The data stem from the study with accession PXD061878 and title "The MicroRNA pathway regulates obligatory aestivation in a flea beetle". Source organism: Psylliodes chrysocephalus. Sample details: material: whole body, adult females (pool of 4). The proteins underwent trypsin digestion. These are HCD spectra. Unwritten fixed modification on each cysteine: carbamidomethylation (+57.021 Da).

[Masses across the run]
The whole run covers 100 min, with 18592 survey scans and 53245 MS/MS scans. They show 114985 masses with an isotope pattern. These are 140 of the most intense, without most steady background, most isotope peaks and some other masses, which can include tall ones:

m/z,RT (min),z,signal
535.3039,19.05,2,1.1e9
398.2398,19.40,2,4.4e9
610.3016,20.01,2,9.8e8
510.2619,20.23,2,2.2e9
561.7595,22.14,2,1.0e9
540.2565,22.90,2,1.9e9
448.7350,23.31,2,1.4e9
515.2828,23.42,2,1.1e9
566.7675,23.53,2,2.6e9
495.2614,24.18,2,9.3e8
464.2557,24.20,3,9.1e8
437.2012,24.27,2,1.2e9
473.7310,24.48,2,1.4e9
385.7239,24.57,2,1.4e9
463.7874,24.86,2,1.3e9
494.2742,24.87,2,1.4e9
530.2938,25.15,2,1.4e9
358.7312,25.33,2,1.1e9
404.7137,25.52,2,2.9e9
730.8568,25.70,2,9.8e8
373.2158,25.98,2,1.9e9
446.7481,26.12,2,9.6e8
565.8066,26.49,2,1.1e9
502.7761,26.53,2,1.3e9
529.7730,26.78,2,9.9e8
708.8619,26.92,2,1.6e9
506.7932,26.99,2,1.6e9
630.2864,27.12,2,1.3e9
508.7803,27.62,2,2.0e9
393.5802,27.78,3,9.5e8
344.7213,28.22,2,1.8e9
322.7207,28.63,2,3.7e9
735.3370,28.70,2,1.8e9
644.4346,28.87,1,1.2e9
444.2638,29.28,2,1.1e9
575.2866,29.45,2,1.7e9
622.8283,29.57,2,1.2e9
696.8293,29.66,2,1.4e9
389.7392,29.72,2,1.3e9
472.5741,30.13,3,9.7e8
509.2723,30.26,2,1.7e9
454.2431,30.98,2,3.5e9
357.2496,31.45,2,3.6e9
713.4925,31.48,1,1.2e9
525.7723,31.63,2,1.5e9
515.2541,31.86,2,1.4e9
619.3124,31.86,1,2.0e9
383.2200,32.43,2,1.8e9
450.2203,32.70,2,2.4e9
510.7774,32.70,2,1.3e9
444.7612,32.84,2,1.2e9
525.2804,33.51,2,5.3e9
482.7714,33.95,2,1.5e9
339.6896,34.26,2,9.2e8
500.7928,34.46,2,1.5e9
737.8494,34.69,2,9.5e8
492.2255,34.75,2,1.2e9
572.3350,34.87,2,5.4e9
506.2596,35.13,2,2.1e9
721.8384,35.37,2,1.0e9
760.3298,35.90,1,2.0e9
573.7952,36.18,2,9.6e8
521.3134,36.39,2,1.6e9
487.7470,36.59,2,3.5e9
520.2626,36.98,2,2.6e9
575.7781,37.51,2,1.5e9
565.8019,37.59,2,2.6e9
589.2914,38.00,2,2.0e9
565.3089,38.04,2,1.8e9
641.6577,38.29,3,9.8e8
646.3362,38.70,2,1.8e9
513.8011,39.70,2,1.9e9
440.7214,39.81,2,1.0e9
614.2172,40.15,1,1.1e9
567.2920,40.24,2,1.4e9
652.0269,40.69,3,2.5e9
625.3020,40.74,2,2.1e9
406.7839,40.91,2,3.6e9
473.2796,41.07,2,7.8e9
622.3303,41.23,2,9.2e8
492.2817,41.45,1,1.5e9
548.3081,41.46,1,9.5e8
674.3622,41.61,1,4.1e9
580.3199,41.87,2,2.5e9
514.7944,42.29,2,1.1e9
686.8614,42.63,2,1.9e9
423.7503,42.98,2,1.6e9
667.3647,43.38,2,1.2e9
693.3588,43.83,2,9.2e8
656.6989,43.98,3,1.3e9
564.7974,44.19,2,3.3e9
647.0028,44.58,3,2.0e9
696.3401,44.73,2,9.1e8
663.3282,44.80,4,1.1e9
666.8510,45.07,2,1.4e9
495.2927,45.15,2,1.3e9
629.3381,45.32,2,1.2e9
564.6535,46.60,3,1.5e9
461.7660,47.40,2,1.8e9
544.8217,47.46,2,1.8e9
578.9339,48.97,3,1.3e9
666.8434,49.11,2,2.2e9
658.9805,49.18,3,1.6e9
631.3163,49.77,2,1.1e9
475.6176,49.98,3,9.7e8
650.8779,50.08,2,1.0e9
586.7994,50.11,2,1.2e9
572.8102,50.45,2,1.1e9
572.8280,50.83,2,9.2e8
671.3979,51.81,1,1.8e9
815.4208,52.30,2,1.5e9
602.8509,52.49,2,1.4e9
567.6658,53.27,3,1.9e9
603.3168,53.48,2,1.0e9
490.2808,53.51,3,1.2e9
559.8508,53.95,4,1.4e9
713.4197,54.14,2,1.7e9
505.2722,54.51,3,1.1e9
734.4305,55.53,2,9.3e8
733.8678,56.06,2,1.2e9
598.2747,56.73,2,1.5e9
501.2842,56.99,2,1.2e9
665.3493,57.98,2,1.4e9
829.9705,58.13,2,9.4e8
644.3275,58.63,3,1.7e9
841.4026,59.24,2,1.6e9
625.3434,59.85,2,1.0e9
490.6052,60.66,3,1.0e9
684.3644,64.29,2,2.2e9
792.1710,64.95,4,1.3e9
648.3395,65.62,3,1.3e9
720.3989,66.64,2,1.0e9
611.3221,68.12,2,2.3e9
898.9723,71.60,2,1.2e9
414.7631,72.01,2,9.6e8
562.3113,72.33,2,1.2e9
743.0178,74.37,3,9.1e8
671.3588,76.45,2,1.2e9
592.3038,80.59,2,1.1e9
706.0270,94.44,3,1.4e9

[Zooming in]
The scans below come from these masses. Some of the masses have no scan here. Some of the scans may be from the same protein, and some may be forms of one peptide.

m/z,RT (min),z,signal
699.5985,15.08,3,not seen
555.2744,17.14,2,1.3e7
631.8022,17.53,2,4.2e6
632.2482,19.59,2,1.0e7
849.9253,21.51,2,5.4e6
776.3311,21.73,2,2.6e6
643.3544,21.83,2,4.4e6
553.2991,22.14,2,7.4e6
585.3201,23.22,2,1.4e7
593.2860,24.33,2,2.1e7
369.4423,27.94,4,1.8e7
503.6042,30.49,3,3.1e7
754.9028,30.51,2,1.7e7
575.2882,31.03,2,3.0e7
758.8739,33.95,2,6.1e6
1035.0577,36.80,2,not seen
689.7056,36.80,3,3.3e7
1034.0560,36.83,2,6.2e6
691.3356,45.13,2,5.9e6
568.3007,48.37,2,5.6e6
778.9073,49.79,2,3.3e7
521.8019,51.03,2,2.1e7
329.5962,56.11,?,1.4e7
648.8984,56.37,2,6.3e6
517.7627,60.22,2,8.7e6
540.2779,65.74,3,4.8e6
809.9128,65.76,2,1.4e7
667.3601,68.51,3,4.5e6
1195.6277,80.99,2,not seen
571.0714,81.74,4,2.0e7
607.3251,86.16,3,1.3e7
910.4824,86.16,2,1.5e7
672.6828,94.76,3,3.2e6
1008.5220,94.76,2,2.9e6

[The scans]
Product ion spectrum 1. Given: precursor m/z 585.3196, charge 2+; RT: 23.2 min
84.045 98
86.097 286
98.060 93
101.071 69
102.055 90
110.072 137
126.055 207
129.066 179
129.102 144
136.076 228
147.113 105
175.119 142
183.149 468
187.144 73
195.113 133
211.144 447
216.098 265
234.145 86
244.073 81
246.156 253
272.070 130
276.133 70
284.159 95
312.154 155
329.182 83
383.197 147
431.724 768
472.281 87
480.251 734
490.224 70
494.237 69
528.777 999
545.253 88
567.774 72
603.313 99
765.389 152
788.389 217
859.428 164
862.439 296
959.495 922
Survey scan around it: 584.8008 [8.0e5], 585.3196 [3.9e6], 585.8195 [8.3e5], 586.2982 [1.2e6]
Annotation:
- y(1) +R, 175.119
- y(7), 765.389
- y(7)^2, 383.197
- y(8) +P, 862.439
- y(8)^2, 431.724
- y(9) +P, 959.495
- y(9)^2, 480.251
- y(10)^2 +P, 528.777
- b(2) +IP, 211.144
- a(2), 183.149
- internal AG-CO, 101.071
- internal AG, 129.066
- internal PP, 195.113
- imm L/I, 86.097
- imm Y, 136.076
What it could be:
1. IPPPPAGTTYR | 99%

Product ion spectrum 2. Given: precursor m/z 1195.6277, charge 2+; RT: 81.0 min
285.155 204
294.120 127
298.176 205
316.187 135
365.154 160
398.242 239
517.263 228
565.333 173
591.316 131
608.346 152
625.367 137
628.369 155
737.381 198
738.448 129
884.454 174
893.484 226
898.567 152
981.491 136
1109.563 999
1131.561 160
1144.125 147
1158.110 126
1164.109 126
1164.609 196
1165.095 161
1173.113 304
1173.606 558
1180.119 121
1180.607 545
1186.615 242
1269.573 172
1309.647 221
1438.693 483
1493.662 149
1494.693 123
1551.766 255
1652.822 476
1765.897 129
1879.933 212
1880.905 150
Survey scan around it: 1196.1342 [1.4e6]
Annotation:
- y(5), 565.333
- y(7) +GD, 737.381
- y(8) +F, 884.454
- y(10) +PQ, 1109.563
- y(11) +A, 1180.607
- y(12) +E, 1309.647
- y(13) +E, 1438.693
- y(14) +I, 1551.766
- y(15) +T, 1652.822
- y(16) +L, 1765.897
- y(17) +N, 1879.933
- b(4), 398.242
- b(6) +LN, 625.367
- b(7) +L, 738.448
- b(6)-NH3, 608.346
- precursor-H2O^2, 1186.615
- internal LNG, 285.155
What it could be:
1. LLNGLNLTIEEAPQFGDFSALK | 90%

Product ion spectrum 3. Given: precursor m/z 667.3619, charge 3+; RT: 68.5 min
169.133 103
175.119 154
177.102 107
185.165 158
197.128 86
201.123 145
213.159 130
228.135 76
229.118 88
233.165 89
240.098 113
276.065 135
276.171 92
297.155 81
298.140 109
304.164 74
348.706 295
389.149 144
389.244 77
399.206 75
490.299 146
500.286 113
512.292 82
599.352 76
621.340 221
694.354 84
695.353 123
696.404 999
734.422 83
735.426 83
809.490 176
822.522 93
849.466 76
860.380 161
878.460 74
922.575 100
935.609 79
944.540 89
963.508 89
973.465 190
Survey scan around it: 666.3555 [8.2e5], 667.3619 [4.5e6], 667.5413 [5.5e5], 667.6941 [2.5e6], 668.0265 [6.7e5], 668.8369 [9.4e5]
Annotation:
- y(3) +IEK, 389.244
- y(9), 944.540
- a(2), 233.165
What it could be:
1. FLDGVEVPAQGSGLIQIEK | 60%
2. something unlisted | 40%

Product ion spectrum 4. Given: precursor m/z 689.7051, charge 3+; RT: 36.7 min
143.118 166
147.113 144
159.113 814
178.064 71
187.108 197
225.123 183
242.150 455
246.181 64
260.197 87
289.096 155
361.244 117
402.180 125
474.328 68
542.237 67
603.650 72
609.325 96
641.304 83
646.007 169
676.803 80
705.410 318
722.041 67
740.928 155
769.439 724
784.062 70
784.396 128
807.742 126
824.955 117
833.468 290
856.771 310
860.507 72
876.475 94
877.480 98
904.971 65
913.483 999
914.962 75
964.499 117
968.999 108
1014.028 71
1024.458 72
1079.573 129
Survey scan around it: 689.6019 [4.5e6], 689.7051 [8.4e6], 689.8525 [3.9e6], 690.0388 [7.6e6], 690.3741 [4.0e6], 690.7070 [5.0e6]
Annotation:
- y(1) +K, 147.113
- y(2) +L, 260.197
- y(3) +T, 361.244
- y(4) +I, 474.328
- y(14)^2, 705.410
- y(15)^2 +A, 740.928
- y(16)^2 +G, 769.439
- y(17)^2 +Q, 833.468
- y(18)^2 +C, 913.483
- y(18)^3, 609.325
- b(2) +LQ, 242.150
- b(3) +C, 402.180
- y(17)-NH3^2, 824.955
- y(18)-NH3^2, 904.971
- y(19)-NH3^2, 968.999
- b(2)-NH3, 225.123
- internal QC, 289.096
What it could be:
1. LQCQGAGGRPPASLAEITLK | 90%

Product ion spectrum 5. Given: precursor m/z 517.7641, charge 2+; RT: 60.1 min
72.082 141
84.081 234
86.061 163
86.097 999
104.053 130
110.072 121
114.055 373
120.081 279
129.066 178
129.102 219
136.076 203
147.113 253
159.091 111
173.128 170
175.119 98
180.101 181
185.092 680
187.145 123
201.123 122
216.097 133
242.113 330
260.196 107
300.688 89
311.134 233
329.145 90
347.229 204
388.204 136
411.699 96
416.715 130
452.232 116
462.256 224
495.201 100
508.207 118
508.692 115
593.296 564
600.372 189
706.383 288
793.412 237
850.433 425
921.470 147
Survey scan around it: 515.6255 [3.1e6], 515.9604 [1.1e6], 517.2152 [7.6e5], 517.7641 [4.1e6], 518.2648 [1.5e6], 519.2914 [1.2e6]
Annotation:
- y(1) +K, 147.113
- y(2) +L, 260.196
- y(3) +S, 347.229
- y(4) +D, 462.256
- y(5) +M, 593.296
- y(6) +L, 706.383
- y(7) +S, 793.412
- y(8) +G, 850.433
- y(9) +A, 921.470
- b(1) +(ac)-A, 114.055
- b(2) +A, 185.092
- b(3) +G, 242.113
- b(4) +S, 329.145
- y(1)-H2O, 129.102
- y(7)-H2O^2, 388.204
- y(8)-H2O^2, 416.715
- y(9)-H2O^2, 452.232
- b(4)-H2O, 311.134
- a(1), 86.061
- internal AG, 129.066
- internal SL-CO, 173.128
- internal SL, 201.123
- internal AGS, 216.097
- imm K-NH3, 84.081
- imm L/I, 86.097
- imm M, 104.053
What it could be:
1. (ac)-AAGSLMDSLK | 99%

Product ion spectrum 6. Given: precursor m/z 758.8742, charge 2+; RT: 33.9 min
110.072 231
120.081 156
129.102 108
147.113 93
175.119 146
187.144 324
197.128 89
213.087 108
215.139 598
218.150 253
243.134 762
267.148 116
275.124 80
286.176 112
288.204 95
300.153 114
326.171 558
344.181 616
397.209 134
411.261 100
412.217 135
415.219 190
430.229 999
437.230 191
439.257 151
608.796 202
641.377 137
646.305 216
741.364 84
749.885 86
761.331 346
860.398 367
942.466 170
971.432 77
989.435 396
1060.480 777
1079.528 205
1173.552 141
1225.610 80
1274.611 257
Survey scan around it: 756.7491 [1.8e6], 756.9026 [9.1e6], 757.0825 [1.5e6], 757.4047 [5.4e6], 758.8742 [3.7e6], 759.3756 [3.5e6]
Annotation:
- y(1) +K, 147.113
- y(2) +A, 218.150
- y(4) +PD, 430.229
- y(6) +TD, 646.305
- y(7) +D, 761.331
- y(8) +V, 860.398
- y(9) +E, 989.435
- y(10) +A, 1060.480
- y(12) +TI, 1274.611
- b(2) +IE, 243.134
- b(3) +T, 344.181
- y(1)-H2O, 129.102
- y(4)-H2O, 412.217
- y(9)-H2O, 971.432
- b(3)-H2O, 326.171
- b(4)-H2O, 439.257
- a(2), 215.139
- internal DP, 213.087
- internal TIA, 286.176
- internal AEV, 300.153
- internal ETIA, 415.219
What it could be:
1. IETIAEVDTDPDAK | 99%

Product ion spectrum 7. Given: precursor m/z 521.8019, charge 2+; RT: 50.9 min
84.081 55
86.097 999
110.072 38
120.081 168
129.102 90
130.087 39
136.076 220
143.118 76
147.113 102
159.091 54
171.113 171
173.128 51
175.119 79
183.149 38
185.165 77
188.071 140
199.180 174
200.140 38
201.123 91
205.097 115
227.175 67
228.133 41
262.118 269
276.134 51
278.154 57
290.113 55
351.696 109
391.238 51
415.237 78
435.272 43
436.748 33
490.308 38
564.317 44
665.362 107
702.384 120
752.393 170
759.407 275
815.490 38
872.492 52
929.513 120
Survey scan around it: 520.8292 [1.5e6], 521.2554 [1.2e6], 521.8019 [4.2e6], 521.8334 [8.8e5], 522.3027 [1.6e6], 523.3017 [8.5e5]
Annotation:
- y(1) +K, 147.113
- y(2) +M, 278.154
- y(3) +L, 391.238
- y(4) +V, 490.308
- y(6) +PD, 702.384
- y(6)^2, 351.696
- y(7) +G, 759.407
- y(8) +L, 872.492
- y(8)^2, 436.748
- y(9) +G, 929.513
- b(2) +LG, 171.113
- y(1)-H2O, 129.102
- y(1)-NH3, 130.087
- a(2), 143.118
- internal GLG, 228.133
- imm K-NH3, 84.081
- imm L/I, 86.097
What it could be:
1. LGLGPDVLMK | 99%

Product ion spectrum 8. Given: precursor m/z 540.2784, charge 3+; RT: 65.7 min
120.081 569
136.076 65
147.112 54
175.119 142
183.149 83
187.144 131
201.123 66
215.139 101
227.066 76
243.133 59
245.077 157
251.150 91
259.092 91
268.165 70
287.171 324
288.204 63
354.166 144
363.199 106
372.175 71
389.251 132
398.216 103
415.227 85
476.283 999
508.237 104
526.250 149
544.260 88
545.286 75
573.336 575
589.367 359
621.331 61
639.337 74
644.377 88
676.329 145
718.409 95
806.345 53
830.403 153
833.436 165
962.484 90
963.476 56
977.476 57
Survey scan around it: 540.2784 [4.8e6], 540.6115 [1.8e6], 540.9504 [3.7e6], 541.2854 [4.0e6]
Annotation:
- y(1) +R, 175.119
- y(2) +L, 288.204
- y(3) +T, 389.251
- y(4) +S, 476.283
- y(5) +I, 589.367
- y(6) +E, 718.409
- y(7) +D, 833.436
- y(8) +E, 962.484
- b(2) +EE, 259.092
- b(3) +L, 372.175
- b(5) +AT, 544.260
- b(3)-H2O, 354.166
- b(5)-H2O, 526.250
- b(6)-H2O, 639.337
- internal TI-CO, 187.144
- internal IS, 201.123
- internal TI, 215.139
- internal ED-H2O, 227.066
- internal EL, 243.133
- internal ED, 245.077
What it could be:
1. EELATIEDEISTLR | 99%

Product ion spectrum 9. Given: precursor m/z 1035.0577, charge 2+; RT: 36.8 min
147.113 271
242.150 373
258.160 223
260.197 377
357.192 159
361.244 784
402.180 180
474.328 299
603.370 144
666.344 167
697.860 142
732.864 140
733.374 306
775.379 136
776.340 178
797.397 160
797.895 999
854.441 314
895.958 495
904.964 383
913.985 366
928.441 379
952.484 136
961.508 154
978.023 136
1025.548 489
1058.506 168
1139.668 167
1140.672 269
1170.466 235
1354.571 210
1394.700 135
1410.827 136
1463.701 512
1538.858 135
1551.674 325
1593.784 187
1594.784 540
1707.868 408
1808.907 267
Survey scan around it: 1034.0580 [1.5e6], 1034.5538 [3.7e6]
Annotation:
- y(1) +K, 147.113
- y(2) +L, 260.197
- y(3) +T, 361.244
- y(4) +I, 474.328
- y(5) +E, 603.370
- y(11), 1139.668
- b(2) +LQ, 242.150
- b(3) +C, 402.180
- b(9), 928.441
- b(16), 1593.784
- b(16)^2, 797.397
- y(18)-NH3^2, 904.964
- b(19)-NH3^2, 952.484
- precursor-NH3^2, 1025.548
- b(16)^2 iso1, 797.895
- y(11) iso1, 1140.672
- b(16) iso1, 1594.784
What it could be:
1. LQCQGAGGRPPASLAEITLK isolated at M+2 | 90%

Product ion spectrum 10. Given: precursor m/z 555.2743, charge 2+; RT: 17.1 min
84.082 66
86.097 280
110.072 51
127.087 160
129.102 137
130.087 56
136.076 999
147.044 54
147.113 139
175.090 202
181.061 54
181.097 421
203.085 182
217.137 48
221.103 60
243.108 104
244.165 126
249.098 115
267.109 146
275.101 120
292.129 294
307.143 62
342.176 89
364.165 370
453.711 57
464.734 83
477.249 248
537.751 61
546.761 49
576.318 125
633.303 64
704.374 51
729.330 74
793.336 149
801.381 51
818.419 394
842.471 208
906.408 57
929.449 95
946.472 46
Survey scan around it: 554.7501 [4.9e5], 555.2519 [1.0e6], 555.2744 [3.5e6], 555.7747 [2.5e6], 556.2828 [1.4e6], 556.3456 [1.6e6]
Annotation:
- y(1) +K, 147.113
- y(2) +C, 307.143
- y(3) +G, 364.165
- y(4) +I, 477.249
- y(5) +V, 576.318
- y(6) +Q, 704.374
- y(7) +N, 818.419
- y(8) +Q, 946.472
- b(2) +YQ, 292.129
- b(5) +NQV, 633.303
- y(1)-H2O, 129.102
- y(1)-NH3, 130.087
- y(8)-NH3, 929.449
- b(2)-NH3, 275.101
- precursor-NH3^2, 546.761
- internal QN, 243.108
- internal NQV, 342.176
- imm K-NH3, 84.082
- imm L/I, 86.097
- imm Y, 136.076
What it could be:
1. YQNQVIGCK | 99%

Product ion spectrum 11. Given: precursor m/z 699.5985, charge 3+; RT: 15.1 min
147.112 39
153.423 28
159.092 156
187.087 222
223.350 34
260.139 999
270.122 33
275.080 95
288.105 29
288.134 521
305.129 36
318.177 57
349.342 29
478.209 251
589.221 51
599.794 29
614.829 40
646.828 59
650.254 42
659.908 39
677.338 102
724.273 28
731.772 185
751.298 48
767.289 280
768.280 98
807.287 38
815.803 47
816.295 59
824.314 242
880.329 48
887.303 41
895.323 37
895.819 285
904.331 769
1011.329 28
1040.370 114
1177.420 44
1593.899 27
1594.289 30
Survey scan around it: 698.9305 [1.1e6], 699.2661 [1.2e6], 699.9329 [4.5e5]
Annotation:
- y(1) +K, 147.112
- y(3) +GN, 318.177
- y(4) +C, 478.209
- y(6) +GD, 650.254
- y(7) +T, 751.298
- y(8) +E, 880.329
- y(9) +C, 1040.370
- y(10) +H, 1177.420
- y(10)^2, 589.221
- y(13)^2 +GNN, 731.772
- y(14)^2 +A, 767.289
- y(15)^2 +N, 824.314
- y(16)^2 +C, 904.331
- b(2) +TW, 288.134
- y(15)-NH3^2, 815.803
- y(16)-H2O^2, 895.323
- y(16)-NH3^2, 895.819
- b(2)-H2O, 270.122
- a(2), 260.139
- internal CN, 275.080
- imm W, 159.092
What it could be:
1. TWCNAGNNHCETGDCGNK isolated at M+2 | 99%

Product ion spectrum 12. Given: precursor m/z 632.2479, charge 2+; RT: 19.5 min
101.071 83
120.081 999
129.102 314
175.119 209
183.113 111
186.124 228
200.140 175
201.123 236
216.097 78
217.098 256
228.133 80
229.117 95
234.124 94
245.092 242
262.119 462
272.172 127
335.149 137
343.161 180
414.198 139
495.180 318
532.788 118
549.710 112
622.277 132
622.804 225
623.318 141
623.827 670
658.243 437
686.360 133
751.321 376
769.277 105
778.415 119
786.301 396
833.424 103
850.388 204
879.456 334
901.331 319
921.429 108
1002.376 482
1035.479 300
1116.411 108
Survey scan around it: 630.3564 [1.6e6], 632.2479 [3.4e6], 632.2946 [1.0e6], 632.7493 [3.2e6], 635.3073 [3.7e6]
Annotation:
- y(1) +R, 175.119
- y(2) +C, 335.149
- y(3) +C, 495.180
- y(4) +Y, 658.243
- y(5) +Q, 786.301
- y(6) +D, 901.331
- y(7) +T, 1002.376
- y(8) +N, 1116.411
- b(2) +FN, 262.119
- y(5)-NH3, 769.277
- y(8)-H2O^2, 549.710
- b(2)-NH3, 245.092
- a(2), 234.124
- internal NT, 216.097
- imm Q, 101.071
- imm F, 120.081
What it could be:
1. FNTDQYCCR | 99%

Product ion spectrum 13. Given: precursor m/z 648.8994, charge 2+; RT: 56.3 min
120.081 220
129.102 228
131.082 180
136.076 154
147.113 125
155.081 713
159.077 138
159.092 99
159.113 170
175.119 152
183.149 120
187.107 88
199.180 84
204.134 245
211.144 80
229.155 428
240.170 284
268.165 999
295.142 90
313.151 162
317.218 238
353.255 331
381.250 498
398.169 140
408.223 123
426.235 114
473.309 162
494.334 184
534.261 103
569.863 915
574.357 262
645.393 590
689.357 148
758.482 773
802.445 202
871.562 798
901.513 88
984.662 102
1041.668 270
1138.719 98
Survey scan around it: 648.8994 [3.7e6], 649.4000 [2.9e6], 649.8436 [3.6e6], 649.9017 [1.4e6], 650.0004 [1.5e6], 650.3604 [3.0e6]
Annotation:
- y(1) +K, 147.113
- y(2) +G, 204.134
- y(3) +L, 317.218
- y(5) +GV, 473.309
- y(6) +T, 574.357
- y(7) +A, 645.393
- y(8) +I, 758.482
- y(9) +I, 871.562
- y(11) +GI, 1041.668
- y(12) +P, 1138.719
- y(12)^2, 569.863
- b(2) +SA, 159.077
- b(4) +PG, 313.151
- b(5) +I, 426.235
- y(1)-H2O, 129.102
- y(2)-NH3, 187.107
- b(4)-H2O, 295.142
- b(5)-H2O, 408.223
- a(2), 131.082
- internal PG, 155.081
- internal PGI, 268.165
- internal PGII, 381.250
- internal PGIII, 494.334
What it could be:
1. SAPGIIIATGVLGK | 99%

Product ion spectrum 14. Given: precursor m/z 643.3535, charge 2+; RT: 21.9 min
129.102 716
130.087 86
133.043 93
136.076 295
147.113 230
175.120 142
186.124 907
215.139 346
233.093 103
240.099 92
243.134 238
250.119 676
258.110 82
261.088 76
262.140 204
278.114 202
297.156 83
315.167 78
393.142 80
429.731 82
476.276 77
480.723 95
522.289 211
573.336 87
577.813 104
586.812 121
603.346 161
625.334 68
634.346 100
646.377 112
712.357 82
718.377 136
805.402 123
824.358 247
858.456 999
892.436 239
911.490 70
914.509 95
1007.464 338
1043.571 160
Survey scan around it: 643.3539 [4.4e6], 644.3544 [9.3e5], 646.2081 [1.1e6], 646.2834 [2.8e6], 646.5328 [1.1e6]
Annotation:
- y(1) +K, 147.113
- y(2) +D, 262.140
- y(4) +TI, 476.276
- y(6) +GL, 646.377
- y(8) +PD, 858.456
- y(8)^2, 429.731
- y(10) +GK, 1043.571
- y(10)^2, 522.289
- y(11)^2 +E, 586.812
- b(2) +LE, 243.134
- b(9), 911.490
- y(1)-H2O, 129.102
- y(1)-NH3, 130.087
- a(2), 215.139
- precursor-H2O^2, 634.346
- internal EGK-H2O, 297.156
- internal EGK, 315.167
What it could be:
1. LEGKPDGLTIDK | 99%

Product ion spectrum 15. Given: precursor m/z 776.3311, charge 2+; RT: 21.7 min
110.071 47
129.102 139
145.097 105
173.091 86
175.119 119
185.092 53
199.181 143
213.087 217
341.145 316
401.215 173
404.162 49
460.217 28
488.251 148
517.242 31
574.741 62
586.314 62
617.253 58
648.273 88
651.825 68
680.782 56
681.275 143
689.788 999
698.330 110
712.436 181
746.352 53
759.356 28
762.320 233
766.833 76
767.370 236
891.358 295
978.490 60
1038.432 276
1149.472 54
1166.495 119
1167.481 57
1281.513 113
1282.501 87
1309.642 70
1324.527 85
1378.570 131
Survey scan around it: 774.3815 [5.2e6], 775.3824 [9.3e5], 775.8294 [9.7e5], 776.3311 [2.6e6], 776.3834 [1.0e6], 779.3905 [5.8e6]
Annotation:
- y(1) +R, 175.119
- y(3) +PE, 401.215
- y(4) +S, 488.251
- y(5) +C, 648.273
- y(6) +N, 762.320
- y(7) +E, 891.358
- y(8) +F, 1038.432
- y(9) +Q, 1166.495
- y(10) +D, 1281.513
- y(11) +P, 1378.570
- y(11)^2, 689.788
- b(2) +AT, 173.091
- y(9)-NH3, 1149.472
- y(9)-H2O^2, 574.741
- y(11)-H2O^2, 680.782
- y(11)-NH3^2, 681.275
- a(2), 145.097
- precursor-H2O^2, 766.833
- internal SP, 185.092
- internal PD, 213.087
- internal PDQ, 341.145
- internal PDQFE, 617.253
What it could be:
1. ATPDQFENCSPER isolated at M+1 | 99%

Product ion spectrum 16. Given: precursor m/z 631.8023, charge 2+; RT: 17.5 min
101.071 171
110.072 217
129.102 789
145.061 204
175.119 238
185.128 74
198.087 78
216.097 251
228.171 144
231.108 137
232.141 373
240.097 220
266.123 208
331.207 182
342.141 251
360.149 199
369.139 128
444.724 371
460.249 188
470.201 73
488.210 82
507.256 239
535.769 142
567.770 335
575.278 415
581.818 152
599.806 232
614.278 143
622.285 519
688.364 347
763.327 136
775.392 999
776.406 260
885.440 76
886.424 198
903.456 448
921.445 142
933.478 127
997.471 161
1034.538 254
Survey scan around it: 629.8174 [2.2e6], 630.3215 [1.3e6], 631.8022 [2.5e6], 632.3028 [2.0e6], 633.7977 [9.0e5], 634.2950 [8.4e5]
Annotation:
- y(1) +R, 175.119
- y(2) +G, 232.141
- y(3) +V, 331.207
- y(4) +E, 460.249
- y(5) +D, 575.278
- y(6) +L, 688.364
- y(7) +S, 775.392
- y(8) +Q, 903.456
- b(2) +SG, 145.061
- b(4) +SQ, 360.149
- b(5) +Q, 488.210
- y(8)-H2O, 885.440
- y(8)-NH3, 886.424
- y(9)-H2O^2, 507.256
- b(4)-H2O, 342.141
- b(5)-H2O, 470.201
- internal SQ-H2O, 198.087
- internal SQ, 216.097
- imm Q, 101.071
What it could be:
1. SGSQQSLDEVGR | 99%

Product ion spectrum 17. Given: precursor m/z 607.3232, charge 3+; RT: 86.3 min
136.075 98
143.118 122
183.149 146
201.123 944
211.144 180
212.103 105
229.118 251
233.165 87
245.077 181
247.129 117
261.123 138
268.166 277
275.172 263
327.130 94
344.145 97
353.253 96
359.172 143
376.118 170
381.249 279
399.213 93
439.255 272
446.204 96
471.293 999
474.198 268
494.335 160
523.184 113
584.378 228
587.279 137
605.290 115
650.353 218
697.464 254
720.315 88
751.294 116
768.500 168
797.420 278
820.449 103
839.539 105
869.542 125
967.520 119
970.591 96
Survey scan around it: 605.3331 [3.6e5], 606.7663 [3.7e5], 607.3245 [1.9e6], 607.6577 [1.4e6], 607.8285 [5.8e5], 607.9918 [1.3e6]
Annotation:
- y(3) +AGK, 275.172
- y(5) +PV, 471.293
- y(6) +I, 584.378
- y(7) +L, 697.464
- y(8) +A, 768.500
- y(9) +T, 869.542
- y(10) +T, 970.591
- b(2) +DL, 229.118
- b(3) +D, 344.145
- b(6) +EMF, 751.294
- a(2), 201.123
- internal IP-CO, 183.149
- internal IP, 211.144
- internal DE, 245.077
- internal PVA, 268.166
- internal DEM, 376.118
- internal IPVA, 381.249
- internal DEMF, 523.184
What it could be:
1. DLDEMFVTTALIPVAGK | 99%

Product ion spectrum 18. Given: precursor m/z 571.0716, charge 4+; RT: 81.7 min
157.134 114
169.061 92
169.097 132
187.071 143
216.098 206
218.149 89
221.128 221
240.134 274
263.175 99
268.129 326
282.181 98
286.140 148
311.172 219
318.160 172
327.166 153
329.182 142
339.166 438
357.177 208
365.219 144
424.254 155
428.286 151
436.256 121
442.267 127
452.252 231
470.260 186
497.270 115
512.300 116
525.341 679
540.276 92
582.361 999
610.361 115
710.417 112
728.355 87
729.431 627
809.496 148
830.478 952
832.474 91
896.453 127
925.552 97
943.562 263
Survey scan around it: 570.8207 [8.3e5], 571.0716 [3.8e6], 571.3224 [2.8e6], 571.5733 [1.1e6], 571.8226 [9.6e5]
Annotation:
- y(3) +AFK, 365.219
- y(4)^2 +N, 240.134
- b(3) +NIT, 329.182
- b(3)-H2O, 311.172
What it could be:
1. NITMKLAPGVNYRVEINAFK isolated at M+3 | 30%
2. something unlisted | 70%

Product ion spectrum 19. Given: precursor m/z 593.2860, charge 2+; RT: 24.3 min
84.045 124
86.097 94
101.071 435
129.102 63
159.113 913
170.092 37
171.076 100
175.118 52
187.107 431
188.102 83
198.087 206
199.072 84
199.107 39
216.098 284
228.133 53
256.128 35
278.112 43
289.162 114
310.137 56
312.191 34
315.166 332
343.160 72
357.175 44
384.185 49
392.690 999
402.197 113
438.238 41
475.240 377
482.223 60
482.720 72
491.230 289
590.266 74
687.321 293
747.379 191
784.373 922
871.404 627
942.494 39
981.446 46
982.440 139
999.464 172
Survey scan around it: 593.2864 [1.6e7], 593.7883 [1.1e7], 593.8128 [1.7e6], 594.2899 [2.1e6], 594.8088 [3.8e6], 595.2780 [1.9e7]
Annotation:
- y(1) +R, 175.118
- y(3) +GG, 289.162
- y(4) +W, 475.240
- y(5) +D, 590.266
- y(6) +P, 687.321
- y(7) +P, 784.373
- y(7)^2, 392.690
- y(8) +S, 871.404
- y(9) +Q, 999.464
- b(2) +SV, 187.107
- b(3) +Q, 315.166
- b(4) +S, 402.197
- y(9)-H2O, 981.446
- y(9)-NH3, 982.440
- y(9)-H2O^2, 491.230
- b(4)-H2O, 384.185
- b(5)-NH3, 482.223
- a(2), 159.113
- internal QS-CO, 188.102
- internal QS-H2O, 198.087
- internal QS, 216.098
- internal VQ, 228.133
- internal PPD, 310.137
- imm Q-NH3, 84.045
- imm Q, 101.071
What it could be:
1. SVQSPPDWGGR | 99%

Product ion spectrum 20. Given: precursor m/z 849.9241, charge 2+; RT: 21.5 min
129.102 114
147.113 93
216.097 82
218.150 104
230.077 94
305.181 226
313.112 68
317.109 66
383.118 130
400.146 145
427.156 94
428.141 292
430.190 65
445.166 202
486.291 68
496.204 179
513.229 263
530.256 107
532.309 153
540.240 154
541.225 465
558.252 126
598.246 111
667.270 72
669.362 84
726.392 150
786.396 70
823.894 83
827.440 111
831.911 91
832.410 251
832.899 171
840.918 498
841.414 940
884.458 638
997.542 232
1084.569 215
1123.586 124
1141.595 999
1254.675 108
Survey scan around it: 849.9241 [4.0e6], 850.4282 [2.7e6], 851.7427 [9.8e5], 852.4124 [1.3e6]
Annotation: no ion series assigned
What it could be: no peptide assigned

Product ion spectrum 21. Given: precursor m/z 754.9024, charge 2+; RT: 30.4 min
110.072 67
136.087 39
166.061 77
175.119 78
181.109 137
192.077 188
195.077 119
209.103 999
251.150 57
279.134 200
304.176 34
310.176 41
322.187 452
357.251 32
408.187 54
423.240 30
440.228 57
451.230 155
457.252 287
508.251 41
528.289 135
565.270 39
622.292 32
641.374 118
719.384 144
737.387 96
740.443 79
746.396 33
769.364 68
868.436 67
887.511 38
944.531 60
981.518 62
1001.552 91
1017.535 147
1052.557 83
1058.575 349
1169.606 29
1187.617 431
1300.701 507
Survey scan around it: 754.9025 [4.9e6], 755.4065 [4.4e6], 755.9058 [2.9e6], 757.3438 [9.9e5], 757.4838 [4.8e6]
Annotation:
- y(1) +R, 175.119
- y(4) +PGQ, 457.252
- y(5) +A, 528.289
- y(6) +L, 641.374
- y(7) +V, 740.443
- y(8) +F, 887.511
- y(9) +G, 944.531
- y(10) +G, 1001.552
- y(11) +G, 1058.575
- y(12) +E, 1187.617
- y(13) +L, 1300.701
- y(14)^2 +H, 719.384
- b(2) +AH, 209.103
- b(3) +L, 322.187
- b(4) +E, 451.230
- b(5) +G, 508.251
- b(6) +G, 565.270
- b(7) +G, 622.292
- b(8) +F, 769.364
- b(9) +V, 868.436
- b(10) +L, 981.518
- b(11) +A, 1052.557
- y(4)-NH3, 440.228
- y(12)-H2O, 1169.606
- b(3)-H2O, 304.176
- a(2), 181.109
- precursor-NH3^2, 746.396
- internal HL, 251.150
- imm H, 110.072
What it could be:
1. AHLEGGGFVLAPGQR | 99%

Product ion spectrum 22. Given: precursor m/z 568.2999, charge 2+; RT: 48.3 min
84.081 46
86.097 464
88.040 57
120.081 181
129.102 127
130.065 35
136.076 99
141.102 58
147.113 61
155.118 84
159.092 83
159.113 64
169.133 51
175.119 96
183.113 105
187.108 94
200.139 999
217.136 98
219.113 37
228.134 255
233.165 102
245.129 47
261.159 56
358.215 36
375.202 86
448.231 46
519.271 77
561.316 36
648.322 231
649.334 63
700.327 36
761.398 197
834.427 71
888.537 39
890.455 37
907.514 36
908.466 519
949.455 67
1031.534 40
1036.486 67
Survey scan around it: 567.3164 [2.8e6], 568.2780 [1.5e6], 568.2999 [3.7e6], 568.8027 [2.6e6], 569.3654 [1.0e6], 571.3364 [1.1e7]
Annotation:
- y(1) +R, 175.119
- y(4) +CLA, 519.271
- y(6) +IE, 761.398
- y(7) +F, 908.466
- b(2) +NI, 228.134
- b(3) +F, 375.202
- a(2), 200.139
- internal IF-CO, 233.165
- internal IF, 261.159
- imm L/I, 86.097
- imm F, 120.081
What it could be:
1. NIFIECLAR | 99%

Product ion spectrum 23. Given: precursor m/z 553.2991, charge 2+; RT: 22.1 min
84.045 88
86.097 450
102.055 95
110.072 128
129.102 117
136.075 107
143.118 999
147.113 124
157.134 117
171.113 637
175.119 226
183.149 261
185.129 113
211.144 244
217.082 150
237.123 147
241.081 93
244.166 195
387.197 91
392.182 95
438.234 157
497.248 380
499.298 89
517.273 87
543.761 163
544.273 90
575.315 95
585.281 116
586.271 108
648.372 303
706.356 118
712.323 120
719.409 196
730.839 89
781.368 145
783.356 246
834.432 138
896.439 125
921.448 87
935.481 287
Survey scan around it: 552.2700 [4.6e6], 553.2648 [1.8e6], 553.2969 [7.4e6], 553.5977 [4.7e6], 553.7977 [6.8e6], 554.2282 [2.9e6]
Annotation:
- y(1) +K, 147.113
- y(3) +YQ, 438.234
- y(5) +PI, 648.372
- y(6) +A, 719.409
- y(7) +D, 834.432
- y(8) +T, 935.481
- b(2) +AV, 171.113
- y(1)-H2O, 129.102
- a(2), 143.118
- a(3), 244.166
- internal PI-CO, 183.149
- internal PI, 211.144
- internal TD, 217.082
- imm Q-NH3, 84.045
- imm L/I, 86.097
- imm Y, 136.075
What it could be:
1. AVTDAPIYQK | 99%

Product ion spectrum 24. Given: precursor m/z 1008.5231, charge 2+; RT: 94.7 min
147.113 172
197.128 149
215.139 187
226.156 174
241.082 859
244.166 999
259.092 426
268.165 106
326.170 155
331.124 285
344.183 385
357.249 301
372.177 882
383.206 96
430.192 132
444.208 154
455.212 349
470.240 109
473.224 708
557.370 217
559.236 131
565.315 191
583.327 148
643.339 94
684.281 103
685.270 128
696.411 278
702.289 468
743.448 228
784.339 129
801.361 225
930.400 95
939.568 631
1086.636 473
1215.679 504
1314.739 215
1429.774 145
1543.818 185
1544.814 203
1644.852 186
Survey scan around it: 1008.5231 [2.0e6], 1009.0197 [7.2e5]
Annotation:
- y(1) +K, 147.113
- y(2) +P, 244.166
- y(3) +L, 357.249
- y(5) +SL, 557.370
- y(6) +W, 743.448
- y(8) +PV, 939.568
- y(9) +F, 1086.636
- y(10) +E, 1215.679
- y(11) +V, 1314.739
- y(12) +D, 1429.774
- y(13) +N, 1543.818
- y(14) +T, 1644.852
- b(2) +(ac)-SE, 259.092
- b(3) +I, 372.177
- b(4) +T, 473.224
- b(6) +ND, 702.289
- b(7) +V, 801.361
- b(8) +E, 930.400
- y(2)-H2O, 226.156
- b(2)-H2O, 241.082
- b(4)-H2O, 455.212
- b(6)-H2O, 684.281
- b(6)-NH3, 685.270
- b(7)-NH3, 784.339
- a(3), 344.183
- internal PV, 197.128
- internal IT, 215.139
- internal TND, 331.124
- internal PVW, 383.206
- internal TNDV, 430.192
- internal ITND, 444.208
- internal PVWS, 470.240
- internal PVWSL, 583.327
- internal PVWSLL, 696.411
- y(13) iso1, 1544.814
What it could be:
1. (ac)-SEITNDVEFPVWSLLPK | 99%

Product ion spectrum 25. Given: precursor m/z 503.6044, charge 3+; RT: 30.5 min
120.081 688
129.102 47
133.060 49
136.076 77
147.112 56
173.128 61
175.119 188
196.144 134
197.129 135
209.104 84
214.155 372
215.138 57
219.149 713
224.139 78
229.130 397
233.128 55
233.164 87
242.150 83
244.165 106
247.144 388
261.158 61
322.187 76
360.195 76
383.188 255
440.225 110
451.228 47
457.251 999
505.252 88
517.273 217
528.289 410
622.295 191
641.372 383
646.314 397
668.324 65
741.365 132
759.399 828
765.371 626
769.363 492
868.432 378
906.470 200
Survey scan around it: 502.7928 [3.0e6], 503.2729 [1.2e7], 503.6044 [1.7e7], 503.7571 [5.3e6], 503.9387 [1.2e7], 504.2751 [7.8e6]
Same neutral mass as scan 21, in a different charge state and at about the same time. Recurring here: scan 21's b(4), b(7), b(8), b(9), y(1), y(4), y(5) and y(6).
Annotation:
- y(1) +R, 175.119
- y(3) +GQ, 360.195
- y(4) +P, 457.251
- y(4)^2, 229.130
- y(5) +A, 528.289
- y(6) +L, 641.372
- b(2) +AH, 209.104
- b(3) +L, 322.187
- b(4) +E, 451.228
- b(7) +GGG, 622.295
- b(8) +F, 769.363
- b(9) +V, 868.432
- y(4)-NH3, 440.225
- a(8), 741.365
- internal FV-CO, 219.149
- internal FV, 247.144
- imm F, 120.081
What it could be:
1. AHLEGGGFVLAPGQR | 99%

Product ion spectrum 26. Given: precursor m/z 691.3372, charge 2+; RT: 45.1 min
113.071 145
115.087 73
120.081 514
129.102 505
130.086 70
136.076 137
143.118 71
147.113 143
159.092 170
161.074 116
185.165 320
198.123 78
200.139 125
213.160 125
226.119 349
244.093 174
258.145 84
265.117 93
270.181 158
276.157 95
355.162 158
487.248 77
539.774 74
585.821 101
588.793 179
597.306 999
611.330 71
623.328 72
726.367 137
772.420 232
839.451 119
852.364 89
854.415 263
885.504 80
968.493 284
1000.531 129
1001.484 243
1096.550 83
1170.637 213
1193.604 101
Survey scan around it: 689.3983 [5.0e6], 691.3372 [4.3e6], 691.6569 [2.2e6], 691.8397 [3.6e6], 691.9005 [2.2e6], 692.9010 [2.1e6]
Annotation:
- y(1) +K, 147.113
- y(2) +E, 276.157
- y(6), 726.367
- y(7) +L, 839.451
- y(8) +E, 968.493
- y(9) +Q, 1096.550
- y(10) +P, 1193.604
- y(10)^2, 597.306
- y(1)-H2O, 129.102
- y(1)-NH3, 130.086
- y(2)-H2O, 258.145
- y(9)-H2O^2, 539.774
- y(10)-NH3^2, 588.793
- a(2), 161.074
- internal PQE, 355.162
- imm Y, 136.076
What it could be:
1. GMPQELSSYIEK | 99%

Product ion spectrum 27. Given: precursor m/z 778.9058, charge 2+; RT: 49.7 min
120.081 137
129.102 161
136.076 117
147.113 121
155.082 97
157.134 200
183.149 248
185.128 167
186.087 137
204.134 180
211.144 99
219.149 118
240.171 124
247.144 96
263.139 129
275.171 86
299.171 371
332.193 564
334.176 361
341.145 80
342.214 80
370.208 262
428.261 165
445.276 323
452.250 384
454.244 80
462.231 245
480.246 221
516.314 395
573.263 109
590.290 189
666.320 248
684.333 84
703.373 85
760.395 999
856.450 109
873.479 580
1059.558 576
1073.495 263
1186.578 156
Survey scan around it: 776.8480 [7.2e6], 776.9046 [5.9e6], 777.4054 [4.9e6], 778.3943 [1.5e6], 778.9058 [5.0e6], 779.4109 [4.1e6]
Annotation:
- y(1) +K, 147.113
- y(2) +G, 204.134
- y(5) +GNS, 462.231
- y(6) +Q, 590.290
- y(7) +I, 703.373
- y(8) +G, 760.395
- y(9) +I, 873.479
- y(10) +W, 1059.558
- b(6), 684.333
- y(1)-H2O, 129.102
- y(6)-NH3, 573.263
- y(9)-NH3, 856.450
- b(5)-H2O, 480.246
- b(6)-H2O, 666.320
- internal GP, 155.082
- internal PI-CO, 183.149
- internal QG, 186.087
- internal PI, 211.144
- internal GIQ, 299.171
- internal GPIW, 454.244
What it could be:
1. ETGPIWIGIQGNSGK | 99%

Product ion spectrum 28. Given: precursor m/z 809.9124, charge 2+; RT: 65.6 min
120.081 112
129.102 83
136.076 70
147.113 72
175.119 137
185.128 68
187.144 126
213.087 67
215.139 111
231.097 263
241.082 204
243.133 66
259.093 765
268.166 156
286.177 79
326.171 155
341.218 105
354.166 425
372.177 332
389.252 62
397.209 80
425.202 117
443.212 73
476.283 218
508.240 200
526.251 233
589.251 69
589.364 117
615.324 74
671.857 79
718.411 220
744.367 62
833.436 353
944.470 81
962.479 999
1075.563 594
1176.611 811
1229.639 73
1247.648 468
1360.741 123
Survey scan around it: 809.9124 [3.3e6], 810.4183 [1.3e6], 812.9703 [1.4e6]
Same neutral mass as scan 8, in a different charge state and at about the same time. Shared peaks include scan 8's b(3), y(1), y(3), y(4), y(5), y(6), y(7) and y(8).
Annotation:
- y(1) +R, 175.119
- y(3) +TL, 389.252
- y(4) +S, 476.283
- y(5) +I, 589.364
- y(6) +E, 718.411
- y(7) +D, 833.436
- y(8) +E, 962.479
- y(9) +I, 1075.563
- y(10) +T, 1176.611
- y(11) +A, 1247.648
- y(12) +L, 1360.741
- b(2) +EE, 259.093
- b(3) +L, 372.177
- b(4) +A, 443.212
- y(8)-H2O, 944.470
- y(11)-H2O, 1229.639
- y(11)-H2O^2, 615.324
- b(2)-H2O, 241.082
- b(3)-H2O, 354.166
- b(4)-H2O, 425.202
- b(5)-H2O, 526.251
- a(2), 231.097
- internal LA, 185.128
- internal TI-CO, 187.144
- internal TI, 215.139
- internal EL, 243.133
- internal LAT-H2O, 268.166
- internal LAT, 286.177
What it could be:
1. EELATIEDEISTLR | 99%

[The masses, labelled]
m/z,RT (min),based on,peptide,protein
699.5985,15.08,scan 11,TWCNAGNNHCETGDCGNK isolated at M+2,Thaumatin-like protein (A0A9P0CM51)
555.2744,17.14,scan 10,YQNQVIGCK,Thaumatin-like protein (A0A9P0CM51)
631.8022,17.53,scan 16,SGSQQSLDEVGR,Tumor protein D54 (A0A9P0CBI6)
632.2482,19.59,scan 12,FNTDQYCCR,Thaumatin-like protein (A0A9P0CM51)
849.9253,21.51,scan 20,unknown,-
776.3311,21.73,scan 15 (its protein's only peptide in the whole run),ATPDQFENCSPER isolated at M+1,Uncharacterized protein (A0A9P0CCU9) (rests on one peptide)
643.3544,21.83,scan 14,LEGKPDGLTIDK,SMP-30/Gluconolactonase/LRE-like region domain-containing protein (A0A9P0GCT3)
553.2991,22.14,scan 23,AVTDAPIYQK,Tumor protein D54 (A0A9P0CBI6)
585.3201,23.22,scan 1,IPPPPAGTTYR,SMP-30/Gluconolactonase/LRE-like region domain-containing protein (A0A9P0GCT3)
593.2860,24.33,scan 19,SVQSPPDWGGR,Thaumatin-like protein (A0A9P0CM51)
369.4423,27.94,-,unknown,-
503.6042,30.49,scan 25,AHLEGGGFVLAPGQR,Thaumatin-like protein (A0A9P0CM51)
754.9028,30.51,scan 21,AHLEGGGFVLAPGQR,Thaumatin-like protein (A0A9P0CM51)
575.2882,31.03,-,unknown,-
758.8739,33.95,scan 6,IETIAEVDTDPDAK,SMP-30/Gluconolactonase/LRE-like region domain-containing protein (A0A9P0GCT3)
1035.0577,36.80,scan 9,LQCQGAGGRPPASLAEITLK isolated at M+2,Thaumatin-like protein (A0A9P0CM51)
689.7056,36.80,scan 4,LQCQGAGGRPPASLAEITLK,Thaumatin-like protein (A0A9P0CM51)
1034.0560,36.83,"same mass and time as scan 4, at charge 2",LQCQGAGGRPPASLAEITLK,Thaumatin-like protein (A0A9P0CM51)
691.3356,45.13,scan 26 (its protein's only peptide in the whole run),GMPQELSSYIEK,Uncharacterized protein (A0A9P0CCU9) (rests on one peptide)
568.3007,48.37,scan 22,NIFIECLAR,Tripeptidyl-peptidase 2 (A0A9P0CNZ8)
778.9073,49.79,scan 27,ETGPIWIGIQGNSGK,Thaumatin-like protein (A0A9P0CM51)
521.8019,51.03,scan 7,LGLGPDVLMK,Alpha-methylacyl-CoA racemase (A0A9P0GA09)
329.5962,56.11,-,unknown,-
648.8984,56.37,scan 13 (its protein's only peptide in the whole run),SAPGIIIATGVLGK,Sortilin-related receptor (A0A9P0CM53) (rests on one peptide)
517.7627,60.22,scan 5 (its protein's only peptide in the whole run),(ac)-AAGSLMDSLK,Uncharacterized protein (A0A9P0D924) (rests on one peptide)
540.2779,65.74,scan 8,EELATIEDEISTLR,Tumor protein D54 (A0A9P0CBI6)
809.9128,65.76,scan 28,EELATIEDEISTLR,Tumor protein D54 (A0A9P0CBI6)
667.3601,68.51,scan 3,FLDGVEVPAQGSGLIQIEK (uncertain),"Tripeptidyl-peptidase 2 (A0A9P0CNZ8), if the peptide is right"
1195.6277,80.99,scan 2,LLNGLNLTIEEAPQFGDFSALK,Alpha-methylacyl-CoA racemase (A0A9P0GA09)
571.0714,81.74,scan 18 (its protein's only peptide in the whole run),NITMKLAPGVNYRVEINAFK isolated at M+3 (only a guess),"Sortilin-related receptor (A0A9P0CM53), if the peptide is right (rests on one peptide)"
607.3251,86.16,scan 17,DLDEMFVTTALIPVAGK,SMP-30/Gluconolactonase/LRE-like region domain-containing protein (A0A9P0GCT3)
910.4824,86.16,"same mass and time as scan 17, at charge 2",DLDEMFVTTALIPVAGK,SMP-30/Gluconolactonase/LRE-like region domain-containing protein (A0A9P0GCT3)
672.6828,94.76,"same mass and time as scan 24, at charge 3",(ac)-SEITNDVEFPVWSLLPK,Tripeptidyl-peptidase 2 (A0A9P0CNZ8)
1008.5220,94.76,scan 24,(ac)-SEITNDVEFPVWSLLPK,Tripeptidyl-peptidase 2 (A0A9P0CNZ8)

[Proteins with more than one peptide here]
- Scans 1, 6, 14 and 17: 4 peptides of SMP-30/Gluconolactonase/LRE-like region domain-containing protein (PSYICH_LOCUS5848, A0A9P0GCT3). These scans cover residues 34-47, 147-158 and 202-229 of its 245 residues.
- Scans 2 and 7: 2 peptides of Alpha-methylacyl-CoA racemase (PSYICH_LOCUS3032, A0A9P0GA09). These scans cover residues 88-97 and 245-266 of its 379 residues.
- Scans 4, 9, 10, 11, 12, 19, 21, 25 and 27: 7 peptides of Thaumatin-like protein (PSYICH_LOCUS2638, A0A9P0CM51). These scans cover residues 25-54, 56-66, 71-108, 165-173 and 179-187 of its 447 residues.
- Scans 8, 16, 23 and 28: 3 peptides of Tumor protein D54 (PSYICH_LOCUS259, A0A9P0CBI6). These scans cover residues 159-172, 227-236 and 291-302 of its 321 residues.
- Scans 15 and 26: 2 peptides of Uncharacterized protein (PSYICH_LOCUS640, A0A9P0CCU9). These scans cover residues 164-176 and 208-219 of its 368 residues.
- Scans 22 and 24: 2 peptides of Tripeptidyl-peptidase 2 (PSYICH_LOCUS4448, A0A9P0CNZ8). These scans cover residues 2-18 and 1135-1143 of its 1257 residues. Scan 3 may belong here too.